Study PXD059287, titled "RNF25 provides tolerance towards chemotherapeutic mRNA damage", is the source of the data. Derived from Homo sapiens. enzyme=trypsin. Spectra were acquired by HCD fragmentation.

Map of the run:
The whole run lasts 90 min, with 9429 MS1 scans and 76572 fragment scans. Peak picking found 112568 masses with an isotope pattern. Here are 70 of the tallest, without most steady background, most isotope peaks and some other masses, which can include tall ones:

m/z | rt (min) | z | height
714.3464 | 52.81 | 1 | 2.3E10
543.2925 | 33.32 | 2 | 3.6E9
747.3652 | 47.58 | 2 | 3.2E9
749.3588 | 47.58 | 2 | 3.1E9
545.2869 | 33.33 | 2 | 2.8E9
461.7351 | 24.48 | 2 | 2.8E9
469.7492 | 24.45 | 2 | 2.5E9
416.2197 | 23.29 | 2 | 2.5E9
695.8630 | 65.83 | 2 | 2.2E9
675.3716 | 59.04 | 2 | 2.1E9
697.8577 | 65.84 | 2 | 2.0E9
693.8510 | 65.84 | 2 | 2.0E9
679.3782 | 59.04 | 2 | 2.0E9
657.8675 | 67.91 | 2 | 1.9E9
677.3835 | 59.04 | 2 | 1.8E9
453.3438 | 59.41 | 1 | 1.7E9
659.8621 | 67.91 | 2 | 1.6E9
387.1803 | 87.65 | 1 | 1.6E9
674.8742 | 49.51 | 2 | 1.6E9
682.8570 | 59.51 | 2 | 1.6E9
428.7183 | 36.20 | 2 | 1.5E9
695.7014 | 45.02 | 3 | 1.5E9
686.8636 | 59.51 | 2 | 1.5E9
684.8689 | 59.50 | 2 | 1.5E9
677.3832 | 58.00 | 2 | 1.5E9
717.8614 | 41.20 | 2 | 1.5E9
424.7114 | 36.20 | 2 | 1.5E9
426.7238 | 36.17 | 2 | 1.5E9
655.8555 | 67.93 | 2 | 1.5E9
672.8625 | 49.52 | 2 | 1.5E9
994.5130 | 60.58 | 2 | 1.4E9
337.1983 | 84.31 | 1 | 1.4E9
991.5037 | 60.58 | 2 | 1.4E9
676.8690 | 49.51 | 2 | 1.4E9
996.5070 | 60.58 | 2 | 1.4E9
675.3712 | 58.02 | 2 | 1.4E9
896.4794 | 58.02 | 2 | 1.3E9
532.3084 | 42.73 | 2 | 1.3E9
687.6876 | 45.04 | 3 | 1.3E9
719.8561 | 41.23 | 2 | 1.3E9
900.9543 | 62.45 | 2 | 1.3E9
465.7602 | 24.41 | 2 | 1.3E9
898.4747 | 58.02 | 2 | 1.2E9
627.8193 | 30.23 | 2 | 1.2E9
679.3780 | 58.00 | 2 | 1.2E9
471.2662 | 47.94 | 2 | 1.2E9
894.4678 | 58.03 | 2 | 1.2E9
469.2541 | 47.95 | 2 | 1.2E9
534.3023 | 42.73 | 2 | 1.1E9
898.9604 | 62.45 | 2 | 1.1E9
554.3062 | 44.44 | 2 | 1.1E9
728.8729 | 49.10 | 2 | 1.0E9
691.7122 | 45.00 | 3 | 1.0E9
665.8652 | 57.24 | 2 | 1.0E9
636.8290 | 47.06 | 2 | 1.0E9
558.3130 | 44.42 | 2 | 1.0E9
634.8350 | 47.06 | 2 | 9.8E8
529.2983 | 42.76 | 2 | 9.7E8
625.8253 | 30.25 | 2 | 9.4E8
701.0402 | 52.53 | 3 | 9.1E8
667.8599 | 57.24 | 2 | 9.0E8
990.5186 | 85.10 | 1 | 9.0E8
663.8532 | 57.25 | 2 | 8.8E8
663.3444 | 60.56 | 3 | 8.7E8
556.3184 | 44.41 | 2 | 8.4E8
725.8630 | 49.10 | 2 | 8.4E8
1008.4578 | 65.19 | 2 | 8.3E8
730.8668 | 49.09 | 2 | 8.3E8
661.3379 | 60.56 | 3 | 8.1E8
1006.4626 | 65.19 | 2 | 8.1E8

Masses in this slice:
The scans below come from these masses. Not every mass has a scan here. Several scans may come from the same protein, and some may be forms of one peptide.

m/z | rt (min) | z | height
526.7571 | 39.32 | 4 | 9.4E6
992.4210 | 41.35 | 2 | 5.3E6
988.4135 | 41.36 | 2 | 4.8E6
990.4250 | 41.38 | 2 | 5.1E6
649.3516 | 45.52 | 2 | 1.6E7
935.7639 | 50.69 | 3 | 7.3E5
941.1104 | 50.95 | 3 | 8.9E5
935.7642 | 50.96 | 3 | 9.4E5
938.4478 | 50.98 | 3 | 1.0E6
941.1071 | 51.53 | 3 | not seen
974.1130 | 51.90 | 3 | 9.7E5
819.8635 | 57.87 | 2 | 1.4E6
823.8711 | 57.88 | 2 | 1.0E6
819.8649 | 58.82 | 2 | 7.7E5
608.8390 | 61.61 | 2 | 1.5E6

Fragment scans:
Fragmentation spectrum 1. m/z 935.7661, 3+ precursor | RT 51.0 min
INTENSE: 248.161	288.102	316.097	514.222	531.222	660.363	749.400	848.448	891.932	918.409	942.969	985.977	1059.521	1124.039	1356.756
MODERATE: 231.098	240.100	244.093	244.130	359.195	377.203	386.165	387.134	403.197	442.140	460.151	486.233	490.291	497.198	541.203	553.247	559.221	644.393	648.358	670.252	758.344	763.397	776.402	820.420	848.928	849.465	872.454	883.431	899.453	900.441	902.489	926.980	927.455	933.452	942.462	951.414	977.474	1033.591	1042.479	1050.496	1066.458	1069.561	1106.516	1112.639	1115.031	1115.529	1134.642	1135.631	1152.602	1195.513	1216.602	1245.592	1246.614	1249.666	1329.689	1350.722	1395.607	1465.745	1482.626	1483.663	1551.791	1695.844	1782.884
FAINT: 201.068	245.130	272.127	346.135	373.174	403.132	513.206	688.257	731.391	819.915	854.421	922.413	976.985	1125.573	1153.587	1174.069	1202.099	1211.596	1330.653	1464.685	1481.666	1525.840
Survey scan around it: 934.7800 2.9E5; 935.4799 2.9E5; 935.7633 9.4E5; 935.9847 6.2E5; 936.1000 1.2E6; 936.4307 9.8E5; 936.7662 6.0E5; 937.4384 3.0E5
Proposed sequence: SC[+125.0477]SGVEFSTSGSSNTDTGKVTGTLETK
Probability: 0.90
Source protein: Non-selective voltage-gated ion channel VDAC2 (VDAC2, P45880)
Fragment annotation: internal-ET at 231.098; internal-SGV at 244.130; y2 at 248.161; a2 at 288.102; b2 at 316.097; internal-GSSN at 346.135; y3-H2O at 359.195; internal-SGVE at 373.174; y3 at 377.203; b3 at 403.132; b4-H2O at 442.140; b4 at 460.151; y4 at 490.291; a5 at 531.222; b5-H2O at 541.203; b5 at 559.221; y6 at 648.358; b6-H2O at 670.252; b6 at 688.257; y7-H2O at 731.391; y7 at 749.400; y15^2 at 776.402; y16^2 at 819.915; y18-NH3^2 at 883.431; y18^2 at 891.932; y19-H2O^2 at 933.452; y19^2 at 942.462; y19^2 iso1 at 942.969; y20-H2O^2 at 976.985; y20-NH3^2 at 977.474; y20^2 at 985.977; y10 at 1033.591; y21-H2O^2 at 1050.496; y21^2 at 1059.521; y22-H2O^2 at 1115.031; y22-NH3^2 at 1115.529; y22^2 at 1124.039; y11 at 1134.642; y24^2 at 1202.099; y25^2 at 1245.592; y12 at 1249.666; y13 at 1350.722; y15 at 1551.791; y17 at 1695.844; y18 at 1782.884

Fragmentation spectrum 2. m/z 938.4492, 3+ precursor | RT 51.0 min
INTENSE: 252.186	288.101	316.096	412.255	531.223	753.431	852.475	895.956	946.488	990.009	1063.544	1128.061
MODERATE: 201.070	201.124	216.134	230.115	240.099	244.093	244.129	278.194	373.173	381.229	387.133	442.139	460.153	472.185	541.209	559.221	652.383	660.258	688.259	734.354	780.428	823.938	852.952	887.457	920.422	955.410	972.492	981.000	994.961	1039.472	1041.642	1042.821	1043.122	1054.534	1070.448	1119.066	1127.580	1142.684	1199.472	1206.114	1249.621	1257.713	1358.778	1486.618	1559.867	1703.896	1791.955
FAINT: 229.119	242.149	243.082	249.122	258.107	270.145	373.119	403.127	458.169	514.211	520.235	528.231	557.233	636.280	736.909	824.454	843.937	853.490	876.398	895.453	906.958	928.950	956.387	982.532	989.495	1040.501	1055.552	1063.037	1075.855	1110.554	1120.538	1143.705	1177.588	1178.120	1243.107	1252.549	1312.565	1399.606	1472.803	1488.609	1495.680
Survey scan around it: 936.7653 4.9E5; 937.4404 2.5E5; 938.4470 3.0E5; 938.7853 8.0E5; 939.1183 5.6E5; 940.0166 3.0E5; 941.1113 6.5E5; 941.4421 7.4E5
Compared with scan 1, this peptide measures about 8.05 Da heavier. The peaks in common include that scan's b2, b3, b4, b5 and b6. Moved by the same mass, divided by the ion's charge: scan 1's y10 to 1041.642, y11 to 1142.684, y12 to 1257.713, y13 to 1358.778, y15^2 to 780.428.
Proposed sequence: SC[+125.0477]SGVEFSTSGSSNTDTGK[+4.0251]VTGTLETK[+4.0251]
Probability: 0.90
Source protein: Non-selective voltage-gated ion channel VDAC2 (VDAC2, P45880)
Fragment annotation: internal-VT at 201.124; internal-VE at 229.119; internal-SGV at 244.129; y2 at 252.186; a2 at 288.101; b2 at 316.096; internal-C[+125.0477]SG at 373.119; internal-SGVE at 373.173; y3 at 381.229; b3 at 403.127; b4-H2O at 442.139; b4 at 460.153; internal-C[+125.0477]SGV at 472.185; a5 at 531.223; b5-H2O at 541.209; b5 at 559.221; y6 at 652.383; b6 at 688.259; y14^2 at 736.909; y7 at 753.431; y15^2 at 780.428; y16^2 at 823.938; y17-NH3^2 at 843.937; y18-NH3^2 at 887.457; y18^2 at 895.956; y19^2 at 946.488; y20-H2O^2 at 981.000; y20^2 at 990.009; y10 at 1041.642; y21-H2O^2 at 1054.534; y21^2 at 1063.544; y22-H2O^2 at 1119.066; y22^2 at 1128.061; y11 at 1142.684; y23^2 at 1177.588; y24^2 at 1206.114; y25^2 at 1249.621; y12 at 1257.713; y13 at 1358.778; y14 at 1472.803; y17 at 1703.896

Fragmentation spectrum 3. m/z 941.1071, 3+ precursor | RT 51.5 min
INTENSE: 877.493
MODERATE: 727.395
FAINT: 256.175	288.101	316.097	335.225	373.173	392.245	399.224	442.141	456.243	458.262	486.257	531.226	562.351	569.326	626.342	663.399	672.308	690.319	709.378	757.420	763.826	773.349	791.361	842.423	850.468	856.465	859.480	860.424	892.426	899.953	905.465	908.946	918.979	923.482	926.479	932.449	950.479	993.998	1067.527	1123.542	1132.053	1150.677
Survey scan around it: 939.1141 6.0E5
Relative to scan 1, this peptide measures about 16.02 Da heavier. The peaks in common include that scan's b2. Shifted by that mass, divided by the ion's charge: that scan's y11 to 1150.677, y18^2 to 899.953, y19^2 to 950.479, y20^2 to 993.998, y21^2 to 1067.527.
Proposed sequence: SC[+125.0477]SGVEFSTSGSSNTDTGK[+8.0142]VTGTLETK[+8.0142]
Probability: 0.90
Source protein: Non-selective voltage-gated ion channel VDAC2 (VDAC2, P45880)
Fragment annotation: y2 at 256.175; a2 at 288.101; b2 at 316.097; b4-H2O at 442.141; y7 at 757.420; y18^2 at 899.953; y19^2 at 950.479; y20^2 at 993.998; y21^2 at 1067.527; y22-NH3^2 at 1123.542; y22^2 at 1132.053; y11 at 1150.677

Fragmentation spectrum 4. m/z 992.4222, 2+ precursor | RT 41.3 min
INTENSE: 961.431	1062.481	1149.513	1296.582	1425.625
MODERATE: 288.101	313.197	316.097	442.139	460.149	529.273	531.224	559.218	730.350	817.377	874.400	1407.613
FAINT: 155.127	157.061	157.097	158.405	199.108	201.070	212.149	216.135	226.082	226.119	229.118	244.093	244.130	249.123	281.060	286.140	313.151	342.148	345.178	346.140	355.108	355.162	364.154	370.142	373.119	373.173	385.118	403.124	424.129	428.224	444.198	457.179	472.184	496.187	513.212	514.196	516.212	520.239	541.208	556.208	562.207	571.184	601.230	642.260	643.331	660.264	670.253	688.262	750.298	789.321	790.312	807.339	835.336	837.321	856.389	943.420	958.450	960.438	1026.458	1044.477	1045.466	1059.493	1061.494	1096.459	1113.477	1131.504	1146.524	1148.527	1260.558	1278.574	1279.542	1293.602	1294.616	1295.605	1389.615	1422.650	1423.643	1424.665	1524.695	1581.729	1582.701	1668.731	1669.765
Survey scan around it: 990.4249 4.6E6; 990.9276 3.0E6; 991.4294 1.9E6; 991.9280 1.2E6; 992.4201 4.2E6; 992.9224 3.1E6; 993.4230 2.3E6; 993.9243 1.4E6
Against scan 1, this peptide measures about 821.45 Da lighter. The peaks in common include that scan's b2, b3, b4, b5 and b6. Moved by the same mass: that scan's y10 to 212.149 (y2 here), y11 to 313.197 (y3 here), y12 to 428.224 (y4 here), y13 to 529.273 (y5 here), y15 to 730.350 (y7 here).
Proposed sequence: SC[+125.0477]SGVEFSTSGSSNTDTGK[+8.0142]
Probability: 0.90
Source protein: Non-selective voltage-gated ion channel VDAC2 (VDAC2, P45880)
Fragment annotation: y1 at 155.127; internal-GV at 157.097; y2 at 212.149; internal-SGV-H2O at 226.119; internal-VE at 229.118; internal-SGV at 244.130; internal-GVE at 286.140; a2 at 288.101; y3 at 313.197; b2 at 316.097; internal-EFS-H2O at 346.140; internal-C[+125.0477]SG-H2O at 355.108; internal-EFS at 364.154; internal-C[+125.0477]SG at 373.119; internal-SGVE at 373.173; b3-H2O at 385.118; b3 at 403.124; y4 at 428.224; b4-H2O at 442.139; b4 at 460.149; internal-C[+125.0477]SGV at 472.184; y5 at 529.273; a5 at 531.224; b5-H2O at 541.208; b5 at 559.218; a6 at 660.264; b6-H2O at 670.253; b6 at 688.262; y7 at 730.350; a7 at 807.339; y8 at 817.377; b7 at 835.336; y9-H2O at 856.389; y9 at 874.400; y10-H2O at 943.420; y10 at 961.431; y11-H2O at 1044.477; y11 at 1062.481; y12-H2O at 1131.504; y12 at 1149.513; y13-H2O at 1278.574; y13 at 1296.582; y14-H2O at 1407.613; y14 at 1425.625; y15 at 1524.695

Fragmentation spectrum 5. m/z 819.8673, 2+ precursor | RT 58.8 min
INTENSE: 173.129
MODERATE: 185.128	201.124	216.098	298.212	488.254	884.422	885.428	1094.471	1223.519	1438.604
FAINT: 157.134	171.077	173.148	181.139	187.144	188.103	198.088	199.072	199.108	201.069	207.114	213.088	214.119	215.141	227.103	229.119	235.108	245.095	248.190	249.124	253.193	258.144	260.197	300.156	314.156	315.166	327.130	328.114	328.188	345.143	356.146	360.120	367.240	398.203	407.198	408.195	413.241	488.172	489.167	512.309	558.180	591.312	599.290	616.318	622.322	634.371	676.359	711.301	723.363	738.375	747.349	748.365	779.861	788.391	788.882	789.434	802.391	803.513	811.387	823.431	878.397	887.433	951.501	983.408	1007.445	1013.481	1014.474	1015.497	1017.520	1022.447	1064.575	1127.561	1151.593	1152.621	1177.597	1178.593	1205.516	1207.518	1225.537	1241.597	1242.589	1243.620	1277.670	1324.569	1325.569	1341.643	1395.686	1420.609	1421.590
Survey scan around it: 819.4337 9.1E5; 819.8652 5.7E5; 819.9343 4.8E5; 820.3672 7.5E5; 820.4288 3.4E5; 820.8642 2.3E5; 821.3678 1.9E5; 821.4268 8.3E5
Proposed sequence: TVNTESEMMQC[+125.0477]LK
Probability: 0.90
Source protein: Kinesin-like protein KIF21A (KIF21A, Q7Z4S6)
Fragment annotation: a2 at 173.129; b2 at 201.124; y2 at 260.197; b3 at 315.166; internal-NTE-H2O at 327.130; internal-NTE at 345.143; b4-H2O at 398.203; y3 at 488.254; y4-NH3 at 599.290; y4 at 616.318; y11-NH3^2 at 711.301; y5 at 747.349; y6 at 878.397; y7 at 1007.445; y8 at 1094.471; y9-H2O at 1205.516; y9 at 1223.519; y10 at 1324.569; y10 iso1 at 1325.569; y11-H2O at 1420.609; y11-NH3 at 1421.590; y11 at 1438.604

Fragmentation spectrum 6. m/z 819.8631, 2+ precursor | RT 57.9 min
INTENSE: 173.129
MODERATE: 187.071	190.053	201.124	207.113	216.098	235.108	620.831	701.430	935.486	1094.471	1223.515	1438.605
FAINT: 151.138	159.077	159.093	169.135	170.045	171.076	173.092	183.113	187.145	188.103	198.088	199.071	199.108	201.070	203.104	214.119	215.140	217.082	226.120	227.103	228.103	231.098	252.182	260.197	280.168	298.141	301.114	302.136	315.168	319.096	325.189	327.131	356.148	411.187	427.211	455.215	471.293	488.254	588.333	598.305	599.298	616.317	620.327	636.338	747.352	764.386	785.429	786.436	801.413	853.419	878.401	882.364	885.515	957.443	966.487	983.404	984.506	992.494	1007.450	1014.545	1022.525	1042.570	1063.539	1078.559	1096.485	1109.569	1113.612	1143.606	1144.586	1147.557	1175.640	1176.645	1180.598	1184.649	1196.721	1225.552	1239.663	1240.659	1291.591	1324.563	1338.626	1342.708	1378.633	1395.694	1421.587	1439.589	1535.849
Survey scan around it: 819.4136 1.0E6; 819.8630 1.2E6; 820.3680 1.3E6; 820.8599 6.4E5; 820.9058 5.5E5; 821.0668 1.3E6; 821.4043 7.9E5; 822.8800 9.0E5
The same precursor as scan 5. Recurring here: scan 5's y4, y5, y6, y7, y8, y9, y10 and y11.
Proposed sequence: TVNTESEMMQC[+125.0477]LK
Probability: 0.90
Source protein: Kinesin-like protein KIF21A (KIF21A, Q7Z4S6)
Fragment annotation: a2 at 173.129; b2-H2O at 183.113; b2 at 201.124; y2 at 260.197; b3-NH3 at 298.141; b3 at 315.168; y3 at 488.254; y4-H2O at 598.305; y4 at 616.317; y5 at 747.352; y6 at 878.401; y7 at 1007.450; y8 at 1094.471; y9 at 1223.515; y10 at 1324.563; y11-NH3 at 1421.587; y11 at 1438.605

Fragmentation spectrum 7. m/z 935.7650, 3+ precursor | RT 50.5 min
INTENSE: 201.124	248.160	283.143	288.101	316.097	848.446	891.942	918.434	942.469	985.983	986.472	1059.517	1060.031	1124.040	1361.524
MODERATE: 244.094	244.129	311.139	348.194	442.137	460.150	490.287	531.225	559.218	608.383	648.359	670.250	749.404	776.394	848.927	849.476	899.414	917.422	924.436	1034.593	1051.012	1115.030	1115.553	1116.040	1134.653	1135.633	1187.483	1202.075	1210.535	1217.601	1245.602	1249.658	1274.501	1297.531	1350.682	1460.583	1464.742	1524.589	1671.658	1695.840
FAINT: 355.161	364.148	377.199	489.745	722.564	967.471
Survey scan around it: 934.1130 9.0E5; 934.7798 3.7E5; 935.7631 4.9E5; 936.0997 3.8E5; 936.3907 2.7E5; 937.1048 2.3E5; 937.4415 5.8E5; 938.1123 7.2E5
Same precursor as scan 1 and at about the same time. Shared peaks include that scan's y17, y18^2, y19^2, y20^2, y21^2, y22^2, y24^2 and y25^2.
Proposed sequence: SC[+125.0477]SGVEFSTSGSSNTDTGKVTGTLETK
Probability: 0.90
Source protein: Non-selective voltage-gated ion channel VDAC2 (VDAC2, P45880)
Fragment annotation: internal-VT at 201.124; internal-SGV at 244.129; y2 at 248.160; a2 at 288.101; b2 at 316.097; internal-EFS at 364.148; y3 at 377.199; b4-H2O at 442.137; b4 at 460.150; y4 at 490.287; a5 at 531.225; b5 at 559.218; y6 at 648.359; b6-H2O at 670.250; y7 at 749.404; y15^2 at 776.394; y18^2 at 891.942; y19^2 at 942.469; y20^2 at 985.983; y21-NH3^2 at 1051.012; y21^2 at 1059.517; y22-H2O^2 at 1115.030; y22^2 at 1124.040; y11 at 1134.653; y24^2 at 1202.075; y25^2 at 1245.602; y12 at 1249.658; y14 at 1464.742; b16 at 1671.658; y17 at 1695.840

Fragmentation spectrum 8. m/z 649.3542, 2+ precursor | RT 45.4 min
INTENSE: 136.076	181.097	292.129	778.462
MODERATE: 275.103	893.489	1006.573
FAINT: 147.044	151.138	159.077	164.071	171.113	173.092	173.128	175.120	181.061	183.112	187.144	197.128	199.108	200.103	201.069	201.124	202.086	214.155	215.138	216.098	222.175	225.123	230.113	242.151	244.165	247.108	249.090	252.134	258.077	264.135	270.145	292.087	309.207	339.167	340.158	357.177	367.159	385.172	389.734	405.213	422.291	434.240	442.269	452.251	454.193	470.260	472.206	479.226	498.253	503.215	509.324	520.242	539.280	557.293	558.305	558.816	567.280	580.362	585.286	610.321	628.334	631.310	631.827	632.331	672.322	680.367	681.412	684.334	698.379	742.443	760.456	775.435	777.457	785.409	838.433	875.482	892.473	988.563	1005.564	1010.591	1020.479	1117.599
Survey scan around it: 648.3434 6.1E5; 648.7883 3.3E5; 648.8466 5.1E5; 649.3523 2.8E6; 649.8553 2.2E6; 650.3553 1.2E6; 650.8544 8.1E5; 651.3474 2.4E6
Proposed sequence: YQLDPTASISAK[Label:2H(4)]
Probability: 0.99
Source protein: Non-selective voltage-gated ion channel VDAC2 (VDAC2, P45880)
Fragment annotation: immonium Y at 136.076; y1 at 151.138; internal-AS at 159.077; internal-PT-CO at 171.113; internal-TA at 173.092; internal-SI-CO at 173.128; internal-PT-H2O at 181.097; internal-SI-H2O at 183.112; internal-PT at 199.108; internal-SI at 201.124; internal-QL-CO at 214.155; y2 at 222.175; internal-QL at 242.151; internal-PTA-H2O at 252.134; a2 at 264.135; internal-PTA at 270.145; b2-NH3 at 275.103; b2 at 292.129; y3 at 309.207; internal-QLD at 357.177; internal-DPTA at 385.172; y8^2 at 389.734; b3 at 405.213; y4 at 422.291; internal-PTASI at 470.260; b4-NH3 at 503.215; y5 at 509.324; b4 at 520.242; internal-PTASIS at 557.293; y11-H2O^2 at 558.816; y6 at 580.362; y7 at 681.412; y8-H2O at 760.456; y8 at 778.462; y9-H2O at 875.482; y9 at 893.489; y10-H2O at 988.563; y10 at 1006.573; y11-NH3 at 1117.599

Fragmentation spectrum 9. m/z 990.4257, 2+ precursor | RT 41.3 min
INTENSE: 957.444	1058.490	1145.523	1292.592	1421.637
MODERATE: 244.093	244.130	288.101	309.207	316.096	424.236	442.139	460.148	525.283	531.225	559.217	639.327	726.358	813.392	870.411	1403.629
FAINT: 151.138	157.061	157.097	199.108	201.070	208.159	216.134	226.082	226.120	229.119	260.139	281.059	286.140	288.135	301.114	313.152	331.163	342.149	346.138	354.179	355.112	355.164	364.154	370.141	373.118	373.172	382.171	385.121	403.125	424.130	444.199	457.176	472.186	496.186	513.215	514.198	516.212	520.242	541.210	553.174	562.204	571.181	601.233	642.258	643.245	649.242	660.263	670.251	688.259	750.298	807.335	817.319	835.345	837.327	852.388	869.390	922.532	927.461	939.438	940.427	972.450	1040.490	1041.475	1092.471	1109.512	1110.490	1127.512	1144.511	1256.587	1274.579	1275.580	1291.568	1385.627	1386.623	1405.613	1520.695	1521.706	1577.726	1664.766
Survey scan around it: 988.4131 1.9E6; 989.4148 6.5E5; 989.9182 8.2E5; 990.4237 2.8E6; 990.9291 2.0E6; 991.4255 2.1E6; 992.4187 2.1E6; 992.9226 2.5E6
Against scan 2, the neutral mass is about 833.49 Da lighter. Shared peaks include that scan's b2, b3, b4, b5 and b6. Shifted by that mass: that scan's y10 to 208.159 (y2 here), y13 to 525.283 (y5 here), y14 to 639.327 (y6 here), y17 to 870.411 (y9 here).
Proposed sequence: SC[+125.0477]SGVEFSTSGSSNTDTGK[+4.0251]
Probability: 0.90
Source protein: Non-selective voltage-gated ion channel VDAC2 (VDAC2, P45880)
Fragment annotation: y1 at 151.138; internal-GV at 157.097; y2 at 208.159; internal-SGV-H2O at 226.120; internal-VE at 229.119; internal-SGV at 244.130; internal-GVE at 286.140; a2 at 288.101; y3 at 309.207; b2 at 316.096; internal-GSSN at 346.138; internal-EFS at 364.154; internal-C[+125.0477]SG at 373.118; internal-SGVE at 373.172; b3-H2O at 385.121; b3 at 403.125; y4 at 424.236; b4-H2O at 442.139; b4 at 460.148; internal-C[+125.0477]SGV at 472.186; y5 at 525.283; a5 at 531.225; b5-H2O at 541.210; b5 at 559.217; y6 at 639.327; a6 at 660.263; b6-H2O at 670.251; b6 at 688.259; y7 at 726.358; y8 at 813.392; b7-H2O at 817.319; y9 at 870.411; y10-H2O at 939.438; y10 at 957.444; y11-H2O at 1040.490; y11 at 1058.490; y12-H2O at 1127.512; y12 at 1145.523; y13-H2O at 1274.579; y13-H2O iso1 at 1275.580; y13 at 1292.592; y14-H2O at 1403.629; y14 at 1421.637; y15 at 1520.695; y15 iso1 at 1521.706; y16 at 1577.726; y17 at 1664.766

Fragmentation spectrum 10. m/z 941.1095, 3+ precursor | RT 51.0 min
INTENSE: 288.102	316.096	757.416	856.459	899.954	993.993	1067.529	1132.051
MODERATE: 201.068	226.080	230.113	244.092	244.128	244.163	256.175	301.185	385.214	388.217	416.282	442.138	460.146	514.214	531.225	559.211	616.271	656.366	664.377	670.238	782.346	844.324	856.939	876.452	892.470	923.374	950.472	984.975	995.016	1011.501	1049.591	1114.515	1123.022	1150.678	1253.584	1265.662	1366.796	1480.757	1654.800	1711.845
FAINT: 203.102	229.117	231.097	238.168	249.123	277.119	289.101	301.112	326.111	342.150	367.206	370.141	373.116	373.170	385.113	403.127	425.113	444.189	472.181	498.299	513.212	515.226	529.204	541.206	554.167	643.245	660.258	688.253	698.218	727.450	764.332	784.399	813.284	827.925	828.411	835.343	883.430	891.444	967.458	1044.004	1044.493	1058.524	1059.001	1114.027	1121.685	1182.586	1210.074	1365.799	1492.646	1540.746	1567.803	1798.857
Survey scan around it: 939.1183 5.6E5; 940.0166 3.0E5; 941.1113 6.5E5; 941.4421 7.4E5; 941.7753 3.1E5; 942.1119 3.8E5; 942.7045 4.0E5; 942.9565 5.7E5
Same precursor as scan 3. Recurring here: that scan's y2, y7, y11, y18^2, y19^2, y20^2, y21^2 and y22^2.
Proposed sequence: SC[+125.0477]SGVEFSTSGSSNTDTGK[+8.0142]VTGTLETK[+8.0142]
Probability: 0.90
Source protein: Non-selective voltage-gated ion channel VDAC2 (VDAC2, P45880)
Fragment annotation: internal-ET-CO at 203.102; internal-VE at 229.117; internal-ET at 231.097; y2-H2O at 238.168; internal-SGV at 244.128; internal-EF-CO at 249.123; y2 at 256.175; internal-EF at 277.119; a2 at 288.102; b2 at 316.096; y3-H2O at 367.206; internal-C[+125.0477]SG at 373.116; internal-SGVE at 373.170; b3-H2O at 385.113; y3 at 385.214; b3 at 403.127; b4-H2O at 442.138; b4 at 460.146; internal-C[+125.0477]SGV at 472.181; y4 at 498.299; a5 at 531.225; b5-H2O at 541.206; b5 at 559.211; y6 at 656.366; b6-H2O at 670.238; b6 at 688.253; y7 at 757.416; y15^2 at 784.399; y16^2 at 827.925; b7 at 835.343; y18-NH3^2 at 891.444; y18^2 at 899.954; y19^2 at 950.472; y20-H2O^2 at 984.975; y20^2 at 993.993; y21-H2O^2 at 1058.524; y21-NH3^2 at 1059.001; y21^2 at 1067.529; y22-H2O^2 at 1123.022; y22^2 at 1132.051; y11 at 1150.678; y24^2 at 1210.074; y14 at 1480.757; y15 at 1567.803; y17 at 1711.845

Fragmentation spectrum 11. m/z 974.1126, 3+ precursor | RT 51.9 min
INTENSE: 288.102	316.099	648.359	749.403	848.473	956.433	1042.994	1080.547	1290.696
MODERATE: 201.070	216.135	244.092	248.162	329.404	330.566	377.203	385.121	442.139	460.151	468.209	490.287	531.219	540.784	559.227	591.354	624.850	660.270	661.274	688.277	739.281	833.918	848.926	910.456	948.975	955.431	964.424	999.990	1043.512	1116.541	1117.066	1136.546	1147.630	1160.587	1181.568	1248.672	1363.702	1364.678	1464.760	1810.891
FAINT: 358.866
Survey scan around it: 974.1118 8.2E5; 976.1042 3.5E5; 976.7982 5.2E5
Proposed sequence: SC[+125.0477]SGVEFSTSGSSNTDTGK[+114.0429]VTGTLETK as its M+1 isotope
Probability: 0.90
Source protein: Non-selective voltage-gated ion channel VDAC2 (VDAC2, P45880)
Fragment annotation: y2 at 248.162; a2 at 288.102; b2 at 316.099; y3 at 377.203; b3-H2O at 385.121; b4-H2O at 442.139; b4 at 460.151; y4 at 490.287; b5 at 559.227; y11^2 at 624.850; y6 at 648.359; y7 at 749.403; y8 at 848.473; y18^2 at 948.975; y20^2 at 1042.994; y21^2 at 1116.541; y10 at 1147.630; y11 at 1248.672; y12 at 1363.702; y13 at 1464.760

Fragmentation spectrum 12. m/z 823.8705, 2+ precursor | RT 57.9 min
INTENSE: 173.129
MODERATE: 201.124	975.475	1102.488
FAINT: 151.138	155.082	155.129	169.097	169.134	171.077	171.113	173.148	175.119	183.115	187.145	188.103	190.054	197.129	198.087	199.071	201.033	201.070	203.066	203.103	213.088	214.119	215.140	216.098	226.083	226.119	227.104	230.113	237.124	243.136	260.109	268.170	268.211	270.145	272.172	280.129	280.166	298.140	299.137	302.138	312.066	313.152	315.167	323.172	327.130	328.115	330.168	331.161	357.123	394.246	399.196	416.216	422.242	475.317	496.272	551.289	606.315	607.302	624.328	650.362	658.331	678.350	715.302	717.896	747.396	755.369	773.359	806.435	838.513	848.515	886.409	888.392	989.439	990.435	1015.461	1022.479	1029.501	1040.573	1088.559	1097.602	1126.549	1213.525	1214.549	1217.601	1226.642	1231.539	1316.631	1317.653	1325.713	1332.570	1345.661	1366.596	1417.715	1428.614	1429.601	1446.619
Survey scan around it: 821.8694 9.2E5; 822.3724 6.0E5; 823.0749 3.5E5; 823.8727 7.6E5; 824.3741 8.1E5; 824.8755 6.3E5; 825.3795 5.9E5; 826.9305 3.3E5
Compared with scan 5, this peptide measures about 8.01 Da heavier. Recurring here: scan 5's b2 and b3. Moved by the same mass: scan 5's y2 to 268.211, y3 to 496.272, y4 to 624.328, y5 to 755.369, y6 to 886.409.
Proposed sequence: TVNTESEMMQC[+125.0477]LK[+8.0142]
Probability: 0.90
Source protein: Kinesin-like protein KIF21A (KIF21A, Q7Z4S6)
Fragment annotation: y1 at 155.129; a2 at 173.129; b2-H2O at 183.115; internal-NT-CO at 188.103; internal-NT-H2O at 198.087; b2 at 201.124; internal-VN at 214.119; internal-NT at 216.098; internal-MQ at 260.109; y2 at 268.211; b3-NH3 at 298.140; b3 at 315.167; internal-QC[+125.0477] at 357.123; b4 at 416.216; y3 at 496.272; y4-H2O at 606.315; y4-NH3 at 607.302; y4 at 624.328; y11-NH3^2 at 715.302; y5 at 755.369; y12^2 at 773.359; y6 at 886.409; y7 at 1015.461; y8 at 1102.488; y9-H2O at 1213.525; y9 at 1231.539; y10 at 1332.570; y11-H2O at 1428.614; y11-NH3 at 1429.601; y11 at 1446.619

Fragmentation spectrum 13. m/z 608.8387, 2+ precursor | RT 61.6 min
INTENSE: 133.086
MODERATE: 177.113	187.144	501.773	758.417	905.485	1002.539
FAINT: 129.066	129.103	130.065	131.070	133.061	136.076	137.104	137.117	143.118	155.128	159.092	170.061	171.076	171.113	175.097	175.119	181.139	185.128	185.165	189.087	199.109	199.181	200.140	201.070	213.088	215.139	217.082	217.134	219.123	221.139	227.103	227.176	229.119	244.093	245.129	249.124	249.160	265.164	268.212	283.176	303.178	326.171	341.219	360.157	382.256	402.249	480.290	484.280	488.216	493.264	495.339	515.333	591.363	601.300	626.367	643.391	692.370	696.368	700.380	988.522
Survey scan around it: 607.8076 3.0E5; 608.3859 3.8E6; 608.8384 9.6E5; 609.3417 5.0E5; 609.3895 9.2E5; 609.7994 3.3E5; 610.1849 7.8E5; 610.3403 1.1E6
Proposed sequence: TLPFDQLVQR
Probability: 0.99
Source protein: tRNA wybutosine-synthesizing protein 5 (TYW5, A2RUC4)
Fragment annotation: y1 at 175.119; a2 at 187.144; b2 at 215.139; y2 at 303.178; internal-QLV at 341.219; internal-PFD at 360.157; y3 at 402.249; internal-PFDQ at 488.216; y8-NH3^2 at 493.264; y8^2 at 501.773; y4 at 515.333; internal-PFDQL at 601.300; y5-NH3 at 626.367; y5 at 643.391; y6 at 758.417; y7 at 905.485; y8 at 1002.539

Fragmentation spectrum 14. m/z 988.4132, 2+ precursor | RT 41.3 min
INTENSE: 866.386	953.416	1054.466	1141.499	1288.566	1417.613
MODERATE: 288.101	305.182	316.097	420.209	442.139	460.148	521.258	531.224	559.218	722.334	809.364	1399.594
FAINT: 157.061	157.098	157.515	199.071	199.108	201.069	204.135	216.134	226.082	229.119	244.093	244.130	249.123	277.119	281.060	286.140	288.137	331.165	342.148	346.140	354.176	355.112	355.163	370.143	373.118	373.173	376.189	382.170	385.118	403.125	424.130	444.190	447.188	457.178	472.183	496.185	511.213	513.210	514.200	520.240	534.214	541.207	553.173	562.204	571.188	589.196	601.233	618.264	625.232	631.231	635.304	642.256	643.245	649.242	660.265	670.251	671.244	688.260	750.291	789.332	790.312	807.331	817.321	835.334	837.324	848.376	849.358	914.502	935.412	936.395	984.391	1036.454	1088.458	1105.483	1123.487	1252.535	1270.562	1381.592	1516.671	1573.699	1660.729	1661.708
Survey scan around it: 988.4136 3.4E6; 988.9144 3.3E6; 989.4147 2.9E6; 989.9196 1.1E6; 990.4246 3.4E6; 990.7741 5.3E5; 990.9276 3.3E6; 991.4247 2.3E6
Against scan 9, the neutral mass is about 4.03 Da lighter. Recurring here: scan 9's b2, b3, b4, b5 and b6. Shifted by that mass: scan 9's y2 to 204.135, y3 to 305.182, y4 to 420.209, y5 to 521.258, y6 to 635.304.
Proposed sequence: SC[+125.0477]SGVEFSTSGSSNTDTGK
Probability: 0.90
Source protein: Non-selective voltage-gated ion channel VDAC2 (VDAC2, P45880)
Fragment annotation: internal-GV at 157.098; y2 at 204.135; internal-VE at 229.119; internal-SGV at 244.130; internal-EF-CO at 249.123; internal-EF at 277.119; internal-GVE at 286.140; a2 at 288.101; y3 at 305.182; b2 at 316.097; internal-C[+125.0477]SG at 373.118; internal-SGVE at 373.173; internal-VEF at 376.189; b3-H2O at 385.118; b3 at 403.125; y4 at 420.209; b4-H2O at 442.139; b4 at 460.148; internal-C[+125.0477]SGV at 472.183; y5 at 521.258; a5 at 531.224; b5-H2O at 541.207; b5 at 559.218; y6 at 635.304; a6 at 660.265; b6-H2O at 670.251; b6 at 688.260; y7 at 722.334; a7 at 807.331; y8 at 809.364; b7-H2O at 817.321; b7 at 835.334; y9-H2O at 848.376; y9-NH3 at 849.358; y9 at 866.386; y10-H2O at 935.412; y10-NH3 at 936.395; y10 at 953.416; y11-H2O at 1036.454; y11 at 1054.466; y12-H2O at 1123.487; y12 at 1141.499; y13-H2O at 1270.562; y13 at 1288.566; y14-H2O at 1399.594; y14 at 1417.613; y15 at 1516.671; y16 at 1573.699; y17 at 1660.729

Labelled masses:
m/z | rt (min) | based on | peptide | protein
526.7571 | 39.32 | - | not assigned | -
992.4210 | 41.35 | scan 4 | SC[+125.0477]SGVEFSTSGSSNTDTGK[+8.0142] | VDAC2
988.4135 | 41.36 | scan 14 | SC[+125.0477]SGVEFSTSGSSNTDTGK | VDAC2
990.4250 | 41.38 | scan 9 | SC[+125.0477]SGVEFSTSGSSNTDTGK[+4.0251] | VDAC2
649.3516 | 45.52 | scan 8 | YQLDPTASISAK[Label:2H(4)] | VDAC2
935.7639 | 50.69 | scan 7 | SC[+125.0477]SGVEFSTSGSSNTDTGKVTGTLETK | VDAC2
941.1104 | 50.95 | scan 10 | SC[+125.0477]SGVEFSTSGSSNTDTGK[+8.0142]VTGTLETK[+8.0142] | VDAC2
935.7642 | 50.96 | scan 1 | SC[+125.0477]SGVEFSTSGSSNTDTGKVTGTLETK | VDAC2
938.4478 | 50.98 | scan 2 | SC[+125.0477]SGVEFSTSGSSNTDTGK[+4.0251]VTGTLETK[+4.0251] | VDAC2
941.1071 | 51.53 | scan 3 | SC[+125.0477]SGVEFSTSGSSNTDTGK[+8.0142]VTGTLETK[+8.0142] | VDAC2
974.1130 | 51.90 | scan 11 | SC[+125.0477]SGVEFSTSGSSNTDTGK[+114.0429]VTGTLETK as its M+1 isotope | VDAC2
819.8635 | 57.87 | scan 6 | TVNTESEMMQC[+125.0477]LK | KIF21A
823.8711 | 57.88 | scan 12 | TVNTESEMMQC[+125.0477]LK[+8.0142] | KIF21A
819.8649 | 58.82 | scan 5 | TVNTESEMMQC[+125.0477]LK | KIF21A
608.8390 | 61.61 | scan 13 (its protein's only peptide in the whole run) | TLPFDQLVQR | TYW5 (rests on one peptide)

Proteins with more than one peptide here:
- Scans 1, 2, 3, 4, 7, 8, 9, 10, 11 and 14: 3 peptides of Non-selective voltage-gated ion channel VDAC2 (VDAC2, P45880). These scans cover residues 46-72 and 236-247 of its 294 residues.